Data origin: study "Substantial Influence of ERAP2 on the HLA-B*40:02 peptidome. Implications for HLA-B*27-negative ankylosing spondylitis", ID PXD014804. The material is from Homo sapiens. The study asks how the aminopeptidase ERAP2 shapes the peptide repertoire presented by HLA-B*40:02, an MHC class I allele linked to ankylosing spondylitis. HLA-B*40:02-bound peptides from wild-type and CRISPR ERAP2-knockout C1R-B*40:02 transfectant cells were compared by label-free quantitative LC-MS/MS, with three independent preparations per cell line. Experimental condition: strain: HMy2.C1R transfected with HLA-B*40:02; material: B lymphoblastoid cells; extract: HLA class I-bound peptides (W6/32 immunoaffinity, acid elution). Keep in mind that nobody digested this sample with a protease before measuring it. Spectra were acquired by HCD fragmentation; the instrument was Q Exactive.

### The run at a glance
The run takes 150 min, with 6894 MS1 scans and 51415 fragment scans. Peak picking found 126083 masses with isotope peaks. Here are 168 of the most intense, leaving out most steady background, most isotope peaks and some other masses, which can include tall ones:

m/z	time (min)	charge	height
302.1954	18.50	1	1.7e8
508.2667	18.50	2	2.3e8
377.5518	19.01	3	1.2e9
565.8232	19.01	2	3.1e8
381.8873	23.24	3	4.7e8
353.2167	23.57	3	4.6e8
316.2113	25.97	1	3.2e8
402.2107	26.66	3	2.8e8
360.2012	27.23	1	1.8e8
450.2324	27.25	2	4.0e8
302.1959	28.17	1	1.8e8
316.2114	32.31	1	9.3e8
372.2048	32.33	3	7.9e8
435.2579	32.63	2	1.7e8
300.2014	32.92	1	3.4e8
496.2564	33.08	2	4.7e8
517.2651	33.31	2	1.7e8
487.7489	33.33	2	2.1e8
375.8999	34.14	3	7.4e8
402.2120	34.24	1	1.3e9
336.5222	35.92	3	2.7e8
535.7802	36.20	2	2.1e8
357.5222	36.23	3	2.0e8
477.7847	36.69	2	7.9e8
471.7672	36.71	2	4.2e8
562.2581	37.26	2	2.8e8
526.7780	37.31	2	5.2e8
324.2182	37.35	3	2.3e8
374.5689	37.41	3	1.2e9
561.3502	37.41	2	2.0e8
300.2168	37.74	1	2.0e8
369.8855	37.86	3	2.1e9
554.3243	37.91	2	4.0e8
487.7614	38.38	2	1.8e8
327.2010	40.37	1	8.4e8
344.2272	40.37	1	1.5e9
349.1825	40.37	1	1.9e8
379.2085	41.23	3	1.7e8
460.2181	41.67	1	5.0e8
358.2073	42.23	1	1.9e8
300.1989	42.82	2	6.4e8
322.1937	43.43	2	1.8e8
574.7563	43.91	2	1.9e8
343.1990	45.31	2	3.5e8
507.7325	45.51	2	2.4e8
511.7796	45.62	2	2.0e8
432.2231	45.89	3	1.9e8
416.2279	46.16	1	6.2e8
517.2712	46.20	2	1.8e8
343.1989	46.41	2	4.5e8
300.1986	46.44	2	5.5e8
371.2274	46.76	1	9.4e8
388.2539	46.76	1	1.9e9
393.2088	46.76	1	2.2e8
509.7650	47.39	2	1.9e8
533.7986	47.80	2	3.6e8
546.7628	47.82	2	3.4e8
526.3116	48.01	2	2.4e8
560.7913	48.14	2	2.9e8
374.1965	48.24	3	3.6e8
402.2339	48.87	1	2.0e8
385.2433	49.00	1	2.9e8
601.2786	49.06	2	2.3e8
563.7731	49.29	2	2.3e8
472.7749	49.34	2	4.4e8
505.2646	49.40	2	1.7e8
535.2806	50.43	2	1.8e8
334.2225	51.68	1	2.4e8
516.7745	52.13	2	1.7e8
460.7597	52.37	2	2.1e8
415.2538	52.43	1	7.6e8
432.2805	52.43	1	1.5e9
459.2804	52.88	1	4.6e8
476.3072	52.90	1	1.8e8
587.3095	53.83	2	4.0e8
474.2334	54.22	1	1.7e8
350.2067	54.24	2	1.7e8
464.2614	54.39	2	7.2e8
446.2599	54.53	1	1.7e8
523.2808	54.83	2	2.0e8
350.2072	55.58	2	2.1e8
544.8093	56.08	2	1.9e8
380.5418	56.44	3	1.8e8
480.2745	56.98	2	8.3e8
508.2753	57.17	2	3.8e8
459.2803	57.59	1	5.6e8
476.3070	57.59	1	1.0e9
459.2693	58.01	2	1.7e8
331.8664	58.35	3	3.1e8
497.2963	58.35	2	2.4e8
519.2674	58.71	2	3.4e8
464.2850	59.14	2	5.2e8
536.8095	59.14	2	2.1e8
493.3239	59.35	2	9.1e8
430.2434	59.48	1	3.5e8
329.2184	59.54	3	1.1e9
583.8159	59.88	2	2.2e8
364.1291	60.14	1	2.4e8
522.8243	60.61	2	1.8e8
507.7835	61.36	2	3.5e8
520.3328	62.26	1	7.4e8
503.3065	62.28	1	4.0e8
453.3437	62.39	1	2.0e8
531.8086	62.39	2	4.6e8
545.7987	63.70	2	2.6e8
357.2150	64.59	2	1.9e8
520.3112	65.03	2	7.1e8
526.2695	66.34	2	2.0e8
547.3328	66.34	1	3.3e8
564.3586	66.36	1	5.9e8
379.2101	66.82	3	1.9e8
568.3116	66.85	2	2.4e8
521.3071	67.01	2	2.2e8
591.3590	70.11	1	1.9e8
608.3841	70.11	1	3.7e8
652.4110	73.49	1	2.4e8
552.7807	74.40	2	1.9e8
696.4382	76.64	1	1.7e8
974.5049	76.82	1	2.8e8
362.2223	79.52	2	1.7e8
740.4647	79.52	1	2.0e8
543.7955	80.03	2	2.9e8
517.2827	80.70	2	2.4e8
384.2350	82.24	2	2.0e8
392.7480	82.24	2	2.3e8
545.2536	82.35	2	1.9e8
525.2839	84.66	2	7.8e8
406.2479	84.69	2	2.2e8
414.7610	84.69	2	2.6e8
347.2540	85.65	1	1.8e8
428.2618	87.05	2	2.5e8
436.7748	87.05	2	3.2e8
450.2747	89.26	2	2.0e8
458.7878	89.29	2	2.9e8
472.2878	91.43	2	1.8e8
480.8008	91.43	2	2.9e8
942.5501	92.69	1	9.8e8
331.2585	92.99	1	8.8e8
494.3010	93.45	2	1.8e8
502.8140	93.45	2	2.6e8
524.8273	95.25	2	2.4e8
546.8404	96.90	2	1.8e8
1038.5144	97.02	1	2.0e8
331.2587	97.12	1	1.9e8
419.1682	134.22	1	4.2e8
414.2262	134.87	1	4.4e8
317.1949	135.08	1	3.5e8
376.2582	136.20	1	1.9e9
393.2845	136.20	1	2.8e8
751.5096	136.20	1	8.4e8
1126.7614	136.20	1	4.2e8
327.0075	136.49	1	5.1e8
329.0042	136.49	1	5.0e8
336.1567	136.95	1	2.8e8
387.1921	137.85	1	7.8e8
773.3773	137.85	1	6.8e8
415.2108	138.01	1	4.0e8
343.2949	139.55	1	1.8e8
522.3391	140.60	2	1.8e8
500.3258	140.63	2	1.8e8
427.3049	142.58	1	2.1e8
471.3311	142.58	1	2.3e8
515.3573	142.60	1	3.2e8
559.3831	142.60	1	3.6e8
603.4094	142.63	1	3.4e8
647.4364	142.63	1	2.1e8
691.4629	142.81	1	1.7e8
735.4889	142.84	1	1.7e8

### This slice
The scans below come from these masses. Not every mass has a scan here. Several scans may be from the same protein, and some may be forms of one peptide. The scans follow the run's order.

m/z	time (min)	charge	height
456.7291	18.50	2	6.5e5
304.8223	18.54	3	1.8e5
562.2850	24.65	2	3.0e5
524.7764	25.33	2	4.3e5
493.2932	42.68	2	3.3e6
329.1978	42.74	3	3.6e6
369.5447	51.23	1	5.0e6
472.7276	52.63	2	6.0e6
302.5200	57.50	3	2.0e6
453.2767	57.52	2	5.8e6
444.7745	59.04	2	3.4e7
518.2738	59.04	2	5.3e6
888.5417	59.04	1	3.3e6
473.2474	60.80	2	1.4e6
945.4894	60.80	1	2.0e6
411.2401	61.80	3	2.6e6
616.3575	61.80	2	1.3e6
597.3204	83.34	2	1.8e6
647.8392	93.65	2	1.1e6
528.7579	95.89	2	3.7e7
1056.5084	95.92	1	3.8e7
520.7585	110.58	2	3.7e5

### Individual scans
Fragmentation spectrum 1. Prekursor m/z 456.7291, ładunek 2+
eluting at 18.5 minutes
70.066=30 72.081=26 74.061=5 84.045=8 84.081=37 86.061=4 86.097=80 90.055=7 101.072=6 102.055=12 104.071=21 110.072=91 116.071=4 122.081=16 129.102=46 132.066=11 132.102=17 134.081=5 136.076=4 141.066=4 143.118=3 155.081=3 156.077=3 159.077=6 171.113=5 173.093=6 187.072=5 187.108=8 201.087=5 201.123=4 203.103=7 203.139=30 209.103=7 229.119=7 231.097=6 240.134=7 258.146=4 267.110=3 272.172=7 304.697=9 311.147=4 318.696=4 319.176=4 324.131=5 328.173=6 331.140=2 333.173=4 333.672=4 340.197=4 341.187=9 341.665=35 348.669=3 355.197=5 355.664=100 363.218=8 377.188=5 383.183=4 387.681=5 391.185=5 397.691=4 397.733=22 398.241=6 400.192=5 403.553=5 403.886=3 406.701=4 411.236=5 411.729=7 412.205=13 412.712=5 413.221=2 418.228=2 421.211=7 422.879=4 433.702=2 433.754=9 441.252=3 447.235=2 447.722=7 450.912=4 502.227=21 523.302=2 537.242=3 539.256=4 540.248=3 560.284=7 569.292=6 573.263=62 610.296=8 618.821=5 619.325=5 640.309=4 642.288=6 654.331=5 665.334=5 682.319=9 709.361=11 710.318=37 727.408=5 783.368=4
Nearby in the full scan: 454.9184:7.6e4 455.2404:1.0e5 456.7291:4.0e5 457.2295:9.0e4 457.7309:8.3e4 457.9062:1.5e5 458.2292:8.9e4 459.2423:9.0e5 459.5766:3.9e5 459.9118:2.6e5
Likeliest peptide: RETDAHLA - 90%
Labelled peaks:
74.061  imm(T)
84.045  imm(E-18)
86.097  imm(L/I)
90.055  y1
102.055  imm(E)
110.072  imm(H)
159.077  internal-DA-28
187.072  internal-DA
203.103  internal-ET-28
203.139  y2
209.103  internal-AH
231.097  internal-ET
324.131  internal-DAH
340.197  y3
355.664  b6(2+)
411.236  y4
412.205  b7(2+)
447.722  prec-18(2+)
502.227  b4
573.263  b5
710.318  b6

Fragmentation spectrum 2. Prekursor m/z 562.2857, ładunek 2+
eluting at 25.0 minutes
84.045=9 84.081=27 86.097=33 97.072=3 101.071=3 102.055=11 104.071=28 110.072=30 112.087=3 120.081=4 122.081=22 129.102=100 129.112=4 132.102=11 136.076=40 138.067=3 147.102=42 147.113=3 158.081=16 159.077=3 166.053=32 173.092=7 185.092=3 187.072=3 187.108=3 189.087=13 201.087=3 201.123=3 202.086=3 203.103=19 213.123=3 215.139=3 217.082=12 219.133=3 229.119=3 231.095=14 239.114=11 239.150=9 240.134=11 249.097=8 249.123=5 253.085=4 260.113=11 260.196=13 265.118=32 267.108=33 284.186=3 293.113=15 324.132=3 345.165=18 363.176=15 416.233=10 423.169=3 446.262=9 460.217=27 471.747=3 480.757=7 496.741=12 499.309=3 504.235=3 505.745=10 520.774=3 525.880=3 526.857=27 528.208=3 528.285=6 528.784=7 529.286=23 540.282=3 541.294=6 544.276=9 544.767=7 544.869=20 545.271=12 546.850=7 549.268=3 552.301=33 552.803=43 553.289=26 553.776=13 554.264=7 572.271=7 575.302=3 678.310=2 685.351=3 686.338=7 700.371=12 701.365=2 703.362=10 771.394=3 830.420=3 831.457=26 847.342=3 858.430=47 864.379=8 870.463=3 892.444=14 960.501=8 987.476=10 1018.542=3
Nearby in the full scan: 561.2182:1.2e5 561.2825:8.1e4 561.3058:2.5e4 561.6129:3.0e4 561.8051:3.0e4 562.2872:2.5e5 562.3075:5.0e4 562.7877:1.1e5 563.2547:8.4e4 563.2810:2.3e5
Likeliest peptide: YEKQEGEKL - 99%
Labelled peaks:
84.045  imm(E-18)
84.081  imm(K-17)
86.097  imm(L/I)
101.071  imm(Q)
102.055  imm(E)
132.102  y1
136.076  imm(Y)
260.196  y2
265.118  a2
293.113  b2
416.233  y7(2+)
446.262  y4
471.747  y8-18(2+)
480.757  y8(2+)
496.741  b8(2+)
549.268  b4
553.289  prec-18(2+)
553.776  prec-17(2+)
575.302  y5
678.310  b5
685.351  y6-18
686.338  y6-17
703.362  y6
831.457  y7
847.342  b7-17
864.379  b7
960.501  y8

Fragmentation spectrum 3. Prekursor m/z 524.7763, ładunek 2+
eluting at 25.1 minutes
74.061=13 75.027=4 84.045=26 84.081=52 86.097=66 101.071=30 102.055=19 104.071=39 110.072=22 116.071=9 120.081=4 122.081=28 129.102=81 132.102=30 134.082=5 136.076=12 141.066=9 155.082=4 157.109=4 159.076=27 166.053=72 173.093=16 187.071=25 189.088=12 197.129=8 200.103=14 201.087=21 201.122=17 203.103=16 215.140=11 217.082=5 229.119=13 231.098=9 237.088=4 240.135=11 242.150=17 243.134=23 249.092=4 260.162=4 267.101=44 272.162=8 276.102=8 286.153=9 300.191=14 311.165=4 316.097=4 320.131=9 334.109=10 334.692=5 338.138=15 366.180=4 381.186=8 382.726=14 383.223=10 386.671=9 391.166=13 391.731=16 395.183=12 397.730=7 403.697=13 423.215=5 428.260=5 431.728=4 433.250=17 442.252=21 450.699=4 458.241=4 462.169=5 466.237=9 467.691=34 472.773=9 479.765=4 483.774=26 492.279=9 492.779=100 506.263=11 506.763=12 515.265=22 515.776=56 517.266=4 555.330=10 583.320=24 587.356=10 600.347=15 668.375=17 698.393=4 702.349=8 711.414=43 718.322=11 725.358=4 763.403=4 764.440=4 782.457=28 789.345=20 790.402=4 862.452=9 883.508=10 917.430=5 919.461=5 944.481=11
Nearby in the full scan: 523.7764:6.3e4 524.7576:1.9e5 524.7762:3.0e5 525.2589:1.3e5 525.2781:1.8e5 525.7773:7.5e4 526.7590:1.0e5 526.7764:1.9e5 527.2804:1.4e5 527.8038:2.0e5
Likeliest peptide: REPSLKATM[+15.9949] - 99%
Labelled peaks:
74.061  imm(T)
84.045  imm(E-18)
84.081  imm(K-17)
86.097  imm(L/I)
102.055  imm(E)
166.053  y1
203.103  y2-64
249.092  y2-18
267.101  y2
286.153  b2
320.131  y3-18
338.138  y3
366.180  b3-17
382.726  b7-18(2+)
383.223  b7-17(2+)
391.731  b7(2+)
433.250  b8-18(2+)
442.252  b8(2+)
466.237  y4
492.779  prec-64(2+)
515.776  prec-18(2+)
583.320  b5
711.414  b6
763.403  y7
764.440  b7-18
782.457  b7
883.508  b8
Likely interfering peptide: GEM[+15.9949]QKQAQL (2+, m/z 524.76): y1 132.102, b2 187.071, y2 260.162, b3 334.109, b4 462.169, y5 587.356, b6 718.322, y7 862.452

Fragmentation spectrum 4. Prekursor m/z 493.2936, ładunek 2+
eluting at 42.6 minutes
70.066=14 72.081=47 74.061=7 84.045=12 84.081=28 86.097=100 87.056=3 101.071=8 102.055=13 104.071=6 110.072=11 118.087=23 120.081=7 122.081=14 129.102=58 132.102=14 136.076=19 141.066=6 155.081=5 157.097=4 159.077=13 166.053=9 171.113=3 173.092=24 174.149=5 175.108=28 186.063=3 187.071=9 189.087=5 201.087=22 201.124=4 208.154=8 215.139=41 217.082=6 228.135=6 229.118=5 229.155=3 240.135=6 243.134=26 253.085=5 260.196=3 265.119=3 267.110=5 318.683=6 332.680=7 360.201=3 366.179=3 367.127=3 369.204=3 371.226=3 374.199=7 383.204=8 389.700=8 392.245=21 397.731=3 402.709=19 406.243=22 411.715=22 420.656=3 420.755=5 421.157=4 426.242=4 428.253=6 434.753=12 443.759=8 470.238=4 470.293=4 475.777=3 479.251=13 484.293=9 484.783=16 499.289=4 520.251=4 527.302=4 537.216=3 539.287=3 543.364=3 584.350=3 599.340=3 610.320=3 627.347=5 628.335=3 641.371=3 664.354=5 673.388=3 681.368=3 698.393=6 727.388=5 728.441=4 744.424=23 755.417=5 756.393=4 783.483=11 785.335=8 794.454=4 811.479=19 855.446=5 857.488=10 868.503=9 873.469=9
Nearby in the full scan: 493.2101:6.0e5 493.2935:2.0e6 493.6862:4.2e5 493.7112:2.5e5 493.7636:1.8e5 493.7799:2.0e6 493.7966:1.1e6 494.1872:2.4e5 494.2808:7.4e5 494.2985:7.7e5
Likeliest peptide: KERLGGGLGV - 99%
Labelled peaks:
72.081  imm(V)
84.045  imm(E-18)
84.081  imm(K-17)
86.097  imm(L/I)
102.055  imm(E)
118.087  y1
157.097  y2-18
175.108  y2
228.135  internal-LGG
240.135  b2-18
397.731  b8-17(2+)
406.243  b8(2+)
426.242  b9-17(2+)
434.753  b9(2+)
484.293  prec-18(2+)
484.783  prec-17(2+)
584.350  b5
641.371  b6
681.368  b7-17
698.393  b7
728.441  y8
783.483  a8
794.454  b8-17
811.479  b8
857.488  y9
868.503  b9

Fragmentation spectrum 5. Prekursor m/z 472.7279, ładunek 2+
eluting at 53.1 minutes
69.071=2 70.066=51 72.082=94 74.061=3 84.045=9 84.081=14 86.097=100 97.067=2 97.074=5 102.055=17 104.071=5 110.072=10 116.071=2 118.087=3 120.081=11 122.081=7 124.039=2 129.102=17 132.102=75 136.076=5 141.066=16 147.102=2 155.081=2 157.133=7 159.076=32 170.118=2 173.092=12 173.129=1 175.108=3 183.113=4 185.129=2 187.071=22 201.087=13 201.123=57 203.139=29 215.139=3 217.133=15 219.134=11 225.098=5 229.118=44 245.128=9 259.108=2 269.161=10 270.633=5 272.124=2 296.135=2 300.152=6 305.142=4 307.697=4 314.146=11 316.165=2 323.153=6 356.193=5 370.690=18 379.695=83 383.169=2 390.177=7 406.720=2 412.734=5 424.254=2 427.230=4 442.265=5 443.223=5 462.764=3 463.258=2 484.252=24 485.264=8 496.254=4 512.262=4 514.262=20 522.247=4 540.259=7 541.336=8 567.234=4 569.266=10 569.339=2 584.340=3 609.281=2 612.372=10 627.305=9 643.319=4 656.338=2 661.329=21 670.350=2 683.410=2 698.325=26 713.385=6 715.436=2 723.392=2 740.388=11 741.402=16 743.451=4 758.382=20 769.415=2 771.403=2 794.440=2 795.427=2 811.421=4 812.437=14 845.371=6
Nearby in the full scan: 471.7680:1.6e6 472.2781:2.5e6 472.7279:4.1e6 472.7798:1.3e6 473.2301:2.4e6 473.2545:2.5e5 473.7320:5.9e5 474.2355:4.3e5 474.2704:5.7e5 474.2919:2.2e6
Likeliest peptide: GEPFASHSL - 99%
Labelled peaks:
70.066  imm(P)
84.045  imm(E-18)
86.097  imm(L/I)
102.055  imm(E)
110.072  imm(H)
120.081  imm(F)
132.102  y1
159.076  a2
187.071  b2
201.123  y2-18
217.133  internal-PF-28
219.134  y2
225.098  internal-SH
245.128  internal-PF
296.135  internal-ASH
316.165  internal-PFA
356.193  y3
370.690  y7-18(2+)
379.695  y7(2+)
383.169  internal-ASHS
443.223  y4
496.254  y5-18
514.262  y5
540.259  internal-PFASH
643.319  y6-18
661.329  y6
758.382  y7

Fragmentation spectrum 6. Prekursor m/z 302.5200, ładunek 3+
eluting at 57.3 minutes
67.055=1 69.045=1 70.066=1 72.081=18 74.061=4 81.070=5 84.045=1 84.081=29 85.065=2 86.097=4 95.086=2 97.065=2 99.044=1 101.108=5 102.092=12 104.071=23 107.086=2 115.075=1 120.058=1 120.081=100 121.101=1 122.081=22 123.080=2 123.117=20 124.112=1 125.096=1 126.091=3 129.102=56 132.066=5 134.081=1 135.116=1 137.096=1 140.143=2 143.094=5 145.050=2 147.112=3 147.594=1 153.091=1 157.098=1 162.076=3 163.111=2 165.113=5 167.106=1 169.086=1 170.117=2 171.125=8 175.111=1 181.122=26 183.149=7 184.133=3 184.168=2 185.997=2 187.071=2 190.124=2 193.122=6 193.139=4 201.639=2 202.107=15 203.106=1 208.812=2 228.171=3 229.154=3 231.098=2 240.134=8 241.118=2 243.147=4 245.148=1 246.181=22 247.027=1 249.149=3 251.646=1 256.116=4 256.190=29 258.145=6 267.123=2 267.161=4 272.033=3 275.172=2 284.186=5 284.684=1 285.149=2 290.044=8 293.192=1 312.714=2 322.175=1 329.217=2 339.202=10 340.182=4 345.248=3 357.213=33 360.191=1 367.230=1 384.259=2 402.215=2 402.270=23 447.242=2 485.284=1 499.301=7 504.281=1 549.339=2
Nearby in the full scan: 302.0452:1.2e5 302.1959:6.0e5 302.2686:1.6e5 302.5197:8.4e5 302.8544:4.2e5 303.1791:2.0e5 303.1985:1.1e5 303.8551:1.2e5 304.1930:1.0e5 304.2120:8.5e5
Likeliest peptide: KEVFGVKV - 99%
Labelled peaks:
72.081  imm(V)
84.045  imm(E-18)
84.081  imm(K-17)
101.108  a1
120.081  imm(F)
201.639  y4(2+)
228.171  y2-18
229.154  y2-17
240.134  b2-18
241.118  b2-17
246.181  y2
258.145  b2
275.172  y5(2+)
322.175  b6-17(2+)
329.217  a3
339.202  b3-18
345.248  y3
357.213  b3
384.259  y4-18
402.270  y4
504.281  b4
549.339  y5

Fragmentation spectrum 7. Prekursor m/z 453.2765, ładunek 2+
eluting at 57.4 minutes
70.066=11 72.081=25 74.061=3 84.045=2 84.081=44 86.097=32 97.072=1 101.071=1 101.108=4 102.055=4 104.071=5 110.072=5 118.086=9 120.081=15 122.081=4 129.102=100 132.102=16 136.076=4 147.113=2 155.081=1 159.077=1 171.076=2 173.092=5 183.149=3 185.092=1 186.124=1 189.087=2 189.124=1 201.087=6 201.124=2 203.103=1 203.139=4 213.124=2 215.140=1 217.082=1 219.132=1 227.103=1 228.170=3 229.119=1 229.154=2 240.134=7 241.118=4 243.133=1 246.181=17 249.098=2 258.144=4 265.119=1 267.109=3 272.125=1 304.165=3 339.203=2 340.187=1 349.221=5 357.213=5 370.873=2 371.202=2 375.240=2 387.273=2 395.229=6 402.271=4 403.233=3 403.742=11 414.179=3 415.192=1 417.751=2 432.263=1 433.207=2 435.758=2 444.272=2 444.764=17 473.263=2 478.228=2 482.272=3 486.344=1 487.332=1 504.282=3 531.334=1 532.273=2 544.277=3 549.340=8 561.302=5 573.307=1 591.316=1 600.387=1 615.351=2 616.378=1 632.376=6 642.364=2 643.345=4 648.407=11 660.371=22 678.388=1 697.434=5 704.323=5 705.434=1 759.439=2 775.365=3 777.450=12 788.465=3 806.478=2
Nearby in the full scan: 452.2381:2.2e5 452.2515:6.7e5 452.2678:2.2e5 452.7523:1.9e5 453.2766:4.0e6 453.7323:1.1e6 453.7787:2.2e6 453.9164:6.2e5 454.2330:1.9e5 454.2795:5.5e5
The same neutral mass as scan 6, in a different charge state and at about the same time. Recurring here: that scan's b2, b3, b4, y2, y4 and y5.
Likeliest peptide: KEVFGVKV - 99%
Labelled peaks:
72.081  imm(V)
84.045  imm(E-18)
84.081  imm(K-17)
101.108  a1
102.055  imm(E)
118.086  y1
120.081  imm(F)
228.170  y2-18
229.154  y2-17
240.134  b2-18
241.118  b2-17
246.181  y2
258.144  b2
304.165  internal-VFG
339.203  b3-18
340.187  b3-17
357.213  b3
402.271  y4
403.233  internal-VFGV
432.263  internal-FGVK
433.207  internal-EVFG
444.272  prec-18(2+)
444.764  prec-17(2+)
504.282  b4
544.277  b5-17
549.340  y5
561.302  b5
632.376  a6
642.364  b6-18
643.345  b6-17
648.407  y6
660.371  b6
759.439  y7-18
777.450  y7
788.465  b7

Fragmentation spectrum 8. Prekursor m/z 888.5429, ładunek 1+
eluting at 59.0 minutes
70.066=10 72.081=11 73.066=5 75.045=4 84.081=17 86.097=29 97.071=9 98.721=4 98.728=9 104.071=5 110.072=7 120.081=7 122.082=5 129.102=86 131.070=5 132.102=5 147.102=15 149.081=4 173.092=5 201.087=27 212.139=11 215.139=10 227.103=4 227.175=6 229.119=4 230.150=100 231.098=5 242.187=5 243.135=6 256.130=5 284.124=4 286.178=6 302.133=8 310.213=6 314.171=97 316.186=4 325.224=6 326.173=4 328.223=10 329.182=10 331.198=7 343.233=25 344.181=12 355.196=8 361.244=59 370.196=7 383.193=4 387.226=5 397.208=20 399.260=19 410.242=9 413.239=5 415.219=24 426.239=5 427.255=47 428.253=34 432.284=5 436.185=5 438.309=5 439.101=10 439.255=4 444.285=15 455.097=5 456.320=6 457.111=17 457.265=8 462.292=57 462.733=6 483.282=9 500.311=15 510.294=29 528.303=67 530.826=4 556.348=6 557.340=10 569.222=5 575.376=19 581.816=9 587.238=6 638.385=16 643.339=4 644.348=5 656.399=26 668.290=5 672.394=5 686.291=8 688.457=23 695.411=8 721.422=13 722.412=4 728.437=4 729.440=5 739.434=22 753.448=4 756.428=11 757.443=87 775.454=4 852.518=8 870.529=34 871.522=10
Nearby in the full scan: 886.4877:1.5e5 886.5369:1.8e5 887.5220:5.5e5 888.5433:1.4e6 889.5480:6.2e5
Likeliest peptide: AELLTKTL - 99%
Labelled peaks:
84.081  imm(K-17)
86.097  imm(L/I)
132.102  y1
173.092  a2
201.087  b2
212.139  internal-TK-18
215.139  y2-18
227.175  internal-LL
230.150  internal-TK
243.135  internal-EL
286.178  a3
310.213  internal-LLT-18
314.171  b3
328.223  internal-LLT
331.198  internal-TKT
343.233  y3-18
361.244  y3
399.260  a4
427.255  b4
444.285  y4-18
456.320  internal-LLTK
457.265  internal-ELLT
462.292  y4
500.311  a5
510.294  b5-18
528.303  b5
575.376  y5
638.385  b6-18
656.399  b6
688.457  y6
739.434  b7-18
757.443  b7
870.529  prec-18
871.522  prec-17

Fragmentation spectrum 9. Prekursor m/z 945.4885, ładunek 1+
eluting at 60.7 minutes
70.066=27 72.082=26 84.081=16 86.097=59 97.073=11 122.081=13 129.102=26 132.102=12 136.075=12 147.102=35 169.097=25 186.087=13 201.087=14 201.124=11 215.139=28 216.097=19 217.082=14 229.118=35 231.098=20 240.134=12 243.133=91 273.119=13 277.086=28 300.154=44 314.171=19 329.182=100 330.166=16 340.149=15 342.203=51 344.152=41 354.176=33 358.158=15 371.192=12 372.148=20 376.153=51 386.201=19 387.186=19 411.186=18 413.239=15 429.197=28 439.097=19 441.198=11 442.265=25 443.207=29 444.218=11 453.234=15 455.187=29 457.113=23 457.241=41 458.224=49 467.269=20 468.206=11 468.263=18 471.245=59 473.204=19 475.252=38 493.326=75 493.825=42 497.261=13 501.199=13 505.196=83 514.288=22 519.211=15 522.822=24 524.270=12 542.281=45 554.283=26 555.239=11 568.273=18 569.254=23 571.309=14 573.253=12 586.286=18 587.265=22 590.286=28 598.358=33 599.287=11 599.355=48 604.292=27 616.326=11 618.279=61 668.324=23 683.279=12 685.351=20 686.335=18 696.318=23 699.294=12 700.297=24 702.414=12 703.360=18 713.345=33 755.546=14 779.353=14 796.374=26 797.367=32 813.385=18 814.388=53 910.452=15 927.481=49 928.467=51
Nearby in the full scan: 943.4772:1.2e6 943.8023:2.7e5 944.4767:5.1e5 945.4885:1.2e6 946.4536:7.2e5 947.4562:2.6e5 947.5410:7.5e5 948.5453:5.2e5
Likeliest peptide: LEVEAGNTL - 99%
Labelled peaks:
72.082  imm(V)
86.097  imm(L/I)
132.102  y1
215.139  a2
243.133  b2
273.119  internal-GNT
300.154  internal-VEA
329.182  y3-18
340.149  internal-EVE-18
342.203  b3
358.158  internal-EVE
372.148  internal-EAGN
386.201  y4-18
387.186  y4-17
429.197  internal-EVEA
453.234  b4-18
457.241  y5-18
458.224  y5-17
471.245  b4
475.252  y5
514.288  a5
524.270  b5-18
542.281  b5
586.286  y6-18
587.265  y6-17
604.292  y6
685.351  y7-18
686.335  y7-17
696.318  b7-17
703.360  y7
713.345  b7
796.374  b8-18
797.367  b8-17
814.388  b8
927.481  prec-18
928.467  prec-17

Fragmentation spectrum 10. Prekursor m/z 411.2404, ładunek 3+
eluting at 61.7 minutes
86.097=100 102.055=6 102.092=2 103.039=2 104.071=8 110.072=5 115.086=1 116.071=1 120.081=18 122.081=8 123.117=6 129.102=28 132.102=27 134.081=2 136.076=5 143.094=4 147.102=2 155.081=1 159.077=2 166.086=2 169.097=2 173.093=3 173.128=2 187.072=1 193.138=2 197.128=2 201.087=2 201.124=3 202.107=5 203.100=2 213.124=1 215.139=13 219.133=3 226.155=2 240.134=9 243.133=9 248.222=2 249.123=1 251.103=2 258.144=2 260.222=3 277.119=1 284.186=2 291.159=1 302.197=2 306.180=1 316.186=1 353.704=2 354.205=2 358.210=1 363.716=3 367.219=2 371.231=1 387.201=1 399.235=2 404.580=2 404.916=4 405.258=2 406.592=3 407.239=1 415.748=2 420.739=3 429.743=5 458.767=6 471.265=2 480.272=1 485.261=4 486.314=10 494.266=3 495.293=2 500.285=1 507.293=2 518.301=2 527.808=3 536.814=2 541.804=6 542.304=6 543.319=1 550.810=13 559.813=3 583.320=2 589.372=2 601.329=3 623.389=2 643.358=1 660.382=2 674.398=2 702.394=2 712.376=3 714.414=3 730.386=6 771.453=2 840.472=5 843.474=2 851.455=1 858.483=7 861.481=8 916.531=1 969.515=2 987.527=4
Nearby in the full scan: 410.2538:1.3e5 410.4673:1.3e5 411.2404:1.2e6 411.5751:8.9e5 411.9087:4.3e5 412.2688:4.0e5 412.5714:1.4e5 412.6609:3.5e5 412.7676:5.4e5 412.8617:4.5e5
Likeliest peptide: IEKFIREPSL - 99%
Labelled peaks:
86.097  imm(L/I)
102.055  imm(E)
120.081  imm(F)
132.102  y1
201.124  y2-18
215.139  a2
219.133  y2
240.134  internal-EK-18
243.133  b2
258.144  internal-EK
316.186  y3
354.205  b3-17
371.231  b3
399.235  internal-IRE
458.767  b7(2+)
495.293  y8(2+)
500.285  b4-18
507.293  b8(2+)
518.301  b4
541.804  b9-18(2+)
542.304  b9-17(2+)
550.810  b9(2+)
559.813  y9(2+)
583.320  y5-18
601.329  y5
714.414  y6
843.474  y7-18
861.481  y7
916.531  b7

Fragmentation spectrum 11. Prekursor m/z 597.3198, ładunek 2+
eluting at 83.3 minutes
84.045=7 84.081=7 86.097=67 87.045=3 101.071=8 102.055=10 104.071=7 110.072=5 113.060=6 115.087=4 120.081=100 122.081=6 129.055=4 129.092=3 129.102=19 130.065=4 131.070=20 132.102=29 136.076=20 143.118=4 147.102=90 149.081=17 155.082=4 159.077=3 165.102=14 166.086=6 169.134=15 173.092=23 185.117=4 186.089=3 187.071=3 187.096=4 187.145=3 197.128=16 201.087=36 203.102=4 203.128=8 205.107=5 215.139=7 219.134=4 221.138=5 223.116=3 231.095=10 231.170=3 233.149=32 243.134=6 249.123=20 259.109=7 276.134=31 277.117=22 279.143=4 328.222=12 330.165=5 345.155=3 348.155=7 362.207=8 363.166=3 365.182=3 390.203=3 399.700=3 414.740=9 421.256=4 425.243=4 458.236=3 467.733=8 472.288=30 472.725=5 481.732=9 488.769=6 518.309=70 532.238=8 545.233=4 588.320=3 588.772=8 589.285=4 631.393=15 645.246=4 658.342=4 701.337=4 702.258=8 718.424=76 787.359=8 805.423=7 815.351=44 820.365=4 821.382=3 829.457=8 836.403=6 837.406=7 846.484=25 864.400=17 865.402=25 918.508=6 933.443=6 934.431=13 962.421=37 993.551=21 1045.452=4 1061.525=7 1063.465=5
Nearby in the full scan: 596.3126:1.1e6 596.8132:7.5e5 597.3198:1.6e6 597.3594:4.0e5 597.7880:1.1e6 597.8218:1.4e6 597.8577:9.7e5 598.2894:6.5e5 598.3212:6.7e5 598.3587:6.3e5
Likeliest peptide: AEFQSIPRVF - 99%
Labelled peaks:
84.045  imm(E-18)
86.097  imm(L/I)
101.071  imm(Q)
102.055  imm(E)
120.081  imm(F)
166.086  y1
173.092  a2
201.087  b2
345.155  internal-FQS-18
348.155  b3
363.166  internal-FQS
414.740  y7-18(2+)
421.256  y3
488.769  y8-17(2+)
518.309  y4
545.233  b5-18
631.393  y5
718.424  y6
829.457  y7-17
846.484  y7
993.551  y8

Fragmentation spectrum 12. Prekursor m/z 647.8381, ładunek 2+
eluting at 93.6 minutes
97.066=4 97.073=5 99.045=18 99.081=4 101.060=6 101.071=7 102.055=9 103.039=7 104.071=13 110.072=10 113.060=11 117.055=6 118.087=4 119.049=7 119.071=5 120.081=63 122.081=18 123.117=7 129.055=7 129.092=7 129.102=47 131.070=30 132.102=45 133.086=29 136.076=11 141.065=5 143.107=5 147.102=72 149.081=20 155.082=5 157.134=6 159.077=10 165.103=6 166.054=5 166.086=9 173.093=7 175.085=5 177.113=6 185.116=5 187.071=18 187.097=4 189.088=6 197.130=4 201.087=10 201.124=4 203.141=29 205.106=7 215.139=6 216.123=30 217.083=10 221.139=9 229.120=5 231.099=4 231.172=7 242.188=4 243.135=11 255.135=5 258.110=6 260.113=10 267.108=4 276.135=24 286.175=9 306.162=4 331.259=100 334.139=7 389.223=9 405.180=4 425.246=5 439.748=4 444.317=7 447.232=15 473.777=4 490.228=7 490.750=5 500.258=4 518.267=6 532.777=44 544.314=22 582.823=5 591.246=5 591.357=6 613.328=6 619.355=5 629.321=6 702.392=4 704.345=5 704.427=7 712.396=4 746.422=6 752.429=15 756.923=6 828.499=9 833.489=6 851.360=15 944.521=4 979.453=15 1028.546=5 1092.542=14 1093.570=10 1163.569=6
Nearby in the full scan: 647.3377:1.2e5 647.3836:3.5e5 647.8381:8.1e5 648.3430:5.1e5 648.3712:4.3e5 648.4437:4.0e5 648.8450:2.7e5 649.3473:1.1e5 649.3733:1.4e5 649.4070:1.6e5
Likeliest peptide: GEFQELM[+15.9949]KLAL - 99%
Labelled peaks:
101.071  imm(Q)
102.055  imm(E)
120.081  imm(F)
132.102  y1
159.077  a2
187.071  b2
203.141  y2
334.139  b3
389.223  internal-LM[+15.9949]K
444.317  y4
490.228  b8(2+)
518.267  internal-ELM[+15.9949]K
591.246  b5
591.357  y5
704.427  y6
833.489  y7
851.360  b7
944.521  y8-17
979.453  b8
1028.546  b9-64
1092.542  b9
1163.569  b10

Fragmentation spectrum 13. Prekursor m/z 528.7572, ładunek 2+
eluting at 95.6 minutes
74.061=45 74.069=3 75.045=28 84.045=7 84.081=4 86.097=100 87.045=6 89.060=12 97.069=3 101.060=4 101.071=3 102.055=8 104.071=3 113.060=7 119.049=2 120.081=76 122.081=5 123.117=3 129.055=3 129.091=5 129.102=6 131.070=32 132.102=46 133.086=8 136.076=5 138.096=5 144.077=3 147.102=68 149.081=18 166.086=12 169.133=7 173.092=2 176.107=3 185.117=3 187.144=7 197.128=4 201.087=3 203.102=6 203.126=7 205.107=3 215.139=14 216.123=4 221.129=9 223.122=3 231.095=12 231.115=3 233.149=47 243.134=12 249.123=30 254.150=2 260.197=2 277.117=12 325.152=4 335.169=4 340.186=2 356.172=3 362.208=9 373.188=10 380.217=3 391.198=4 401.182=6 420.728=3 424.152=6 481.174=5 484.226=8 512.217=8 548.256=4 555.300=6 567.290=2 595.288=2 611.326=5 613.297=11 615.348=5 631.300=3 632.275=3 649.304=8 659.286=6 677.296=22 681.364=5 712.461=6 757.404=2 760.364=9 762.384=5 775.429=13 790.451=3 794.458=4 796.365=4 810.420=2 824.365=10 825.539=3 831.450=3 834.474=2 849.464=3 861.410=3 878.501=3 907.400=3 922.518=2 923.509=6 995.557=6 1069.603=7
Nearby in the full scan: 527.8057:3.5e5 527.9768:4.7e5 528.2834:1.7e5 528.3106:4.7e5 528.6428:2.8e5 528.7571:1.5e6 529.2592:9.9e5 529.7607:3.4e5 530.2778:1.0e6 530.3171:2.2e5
Likeliest peptide: FEM[+15.9949]GPVFTL - 99%
Labelled peaks:
74.061  imm(T)
84.045  imm(E-18)
86.097  imm(L/I)
102.055  imm(E)
120.081  imm(F)
132.102  y1
169.133  internal-PV-28
197.128  internal-PV
215.139  y2-18
233.149  y2
249.123  a2
254.150  internal-GPV
277.117  b2
362.208  y3-18
380.217  y3
401.182  internal-M[+15.9949]GPV
424.152  b3
481.174  b4
613.297  b6-64
615.348  y6-18
649.304  a6
659.286  b6-18
677.296  b6
760.364  b7-64
762.384  y7-18
796.365  a7
824.365  b7
861.410  b8-64
907.400  b8-18

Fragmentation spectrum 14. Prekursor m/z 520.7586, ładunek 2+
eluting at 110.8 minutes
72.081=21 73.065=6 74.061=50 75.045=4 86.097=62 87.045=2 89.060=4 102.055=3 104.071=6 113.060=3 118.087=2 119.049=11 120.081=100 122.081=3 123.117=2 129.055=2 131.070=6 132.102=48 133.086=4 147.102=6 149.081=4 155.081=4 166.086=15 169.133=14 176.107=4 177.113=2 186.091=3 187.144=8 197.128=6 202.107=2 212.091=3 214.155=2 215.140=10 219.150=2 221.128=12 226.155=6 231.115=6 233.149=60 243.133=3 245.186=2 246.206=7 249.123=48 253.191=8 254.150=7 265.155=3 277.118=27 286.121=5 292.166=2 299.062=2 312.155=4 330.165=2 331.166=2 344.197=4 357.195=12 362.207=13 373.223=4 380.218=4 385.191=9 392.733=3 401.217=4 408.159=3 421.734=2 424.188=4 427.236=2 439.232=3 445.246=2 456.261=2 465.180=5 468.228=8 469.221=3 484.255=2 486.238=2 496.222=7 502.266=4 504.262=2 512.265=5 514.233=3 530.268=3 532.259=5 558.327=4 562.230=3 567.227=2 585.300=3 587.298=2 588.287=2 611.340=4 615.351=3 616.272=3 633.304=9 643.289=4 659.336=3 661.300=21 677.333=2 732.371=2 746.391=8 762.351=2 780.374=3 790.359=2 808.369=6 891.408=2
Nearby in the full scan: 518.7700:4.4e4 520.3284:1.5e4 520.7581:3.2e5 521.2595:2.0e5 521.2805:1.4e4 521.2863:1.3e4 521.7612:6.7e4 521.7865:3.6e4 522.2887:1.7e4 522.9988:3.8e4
Against scan 13, this peptide measures about 16.00 Da lighter. The peaks in common include scan 13's b2, y1, y2 and y3. Moved by the same mass: that scan's b3 to 408.159, b4 to 465.180, b6 to 661.300, b7 to 808.369.
Likeliest peptide: FEMGPVFTL - 99%
Labelled peaks:
72.081  imm(V)
74.061  imm(T)
86.097  imm(L/I)
102.055  imm(E)
120.081  imm(F)
132.102  y1
155.081  internal-GP
169.133  internal-PV-28
197.128  internal-PV
215.140  y2-18
233.149  y2
249.123  a2
254.150  internal-GPV
277.118  b2
286.121  internal-MGP
344.197  internal-PVF
362.207  y3-18
380.218  y3
385.191  internal-MGPV
401.217  internal-GPVF
408.159  b3
445.246  internal-PVFT
465.180  b4
558.327  y5-18
562.230  b5
615.351  y6-18
633.304  a6
643.289  b6-18
661.300  b6
746.391  y7-18
780.374  a7
790.359  b7-18
808.369  b7
891.408  b8-18

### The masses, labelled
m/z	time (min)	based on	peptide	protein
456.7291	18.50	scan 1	RETDAHLA	ERCC2
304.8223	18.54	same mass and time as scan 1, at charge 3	RETDAHLA	ERCC2
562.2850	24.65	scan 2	YEKQEGEKL	ERCC2
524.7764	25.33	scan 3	REPSLKATM[+15.9949]	ALG2
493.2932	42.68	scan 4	KERLGGGLGV	MED4
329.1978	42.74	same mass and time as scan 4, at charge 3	KERLGGGLGV	MED4
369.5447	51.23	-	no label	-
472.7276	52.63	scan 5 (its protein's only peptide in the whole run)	GEPFASHSL	RBM41 (rests on one peptide)
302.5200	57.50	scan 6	KEVFGVKV	TDG
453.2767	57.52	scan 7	KEVFGVKV	TDG
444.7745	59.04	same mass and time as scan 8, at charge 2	AELLTKTL	TDG
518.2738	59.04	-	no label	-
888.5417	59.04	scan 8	AELLTKTL	TDG
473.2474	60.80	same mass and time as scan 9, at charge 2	LEVEAGNTL	PTPRC
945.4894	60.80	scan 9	LEVEAGNTL	PTPRC
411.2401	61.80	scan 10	IEKFIREPSL	ALG2
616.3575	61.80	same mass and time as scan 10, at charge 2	IEKFIREPSL	ALG2
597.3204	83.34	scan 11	AEFQSIPRVF	PTPRC
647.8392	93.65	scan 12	GEFQELM[+15.9949]KLAL	MED4
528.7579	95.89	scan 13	FEM[+15.9949]GPVFTL	MT-CO2
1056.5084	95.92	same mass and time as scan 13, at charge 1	FEM[+15.9949]GPVFTL	MT-CO2
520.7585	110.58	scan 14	FEMGPVFTL	MT-CO2

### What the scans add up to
- Scans 1 and 2: 2 peptides of General transcription and DNA repair factor IIH helicase subunit XPD (ERCC2, P18074). These scans cover residues 94-102 and 299-306 of its 760 residues.
- Scans 3 and 10: 2 peptides of Alpha-1,3/1,6-mannosyltransferase ALG2 (ALG2, Q9H553). These scans cover residues 373-386 of its 416 residues.
- Scans 4 and 12: 2 peptides of Mediator of RNA polymerase II transcription subunit 4 (MED4, Q9NPJ6). These scans cover residues 11-20 and 74-84 of its 270 residues.
- Scans 6, 7 and 8: 2 peptides of G/T mismatch-specific thymine DNA glycosylase (TDG, Q13569). These scans cover residues 117-124 and 240-247 of its 410 residues.
- Scans 9 and 11: 2 peptides of Receptor-type tyrosine-protein phosphatase C (PTPRC, P08575). These scans cover residues 520-528 and 655-664 of its 1306 residues.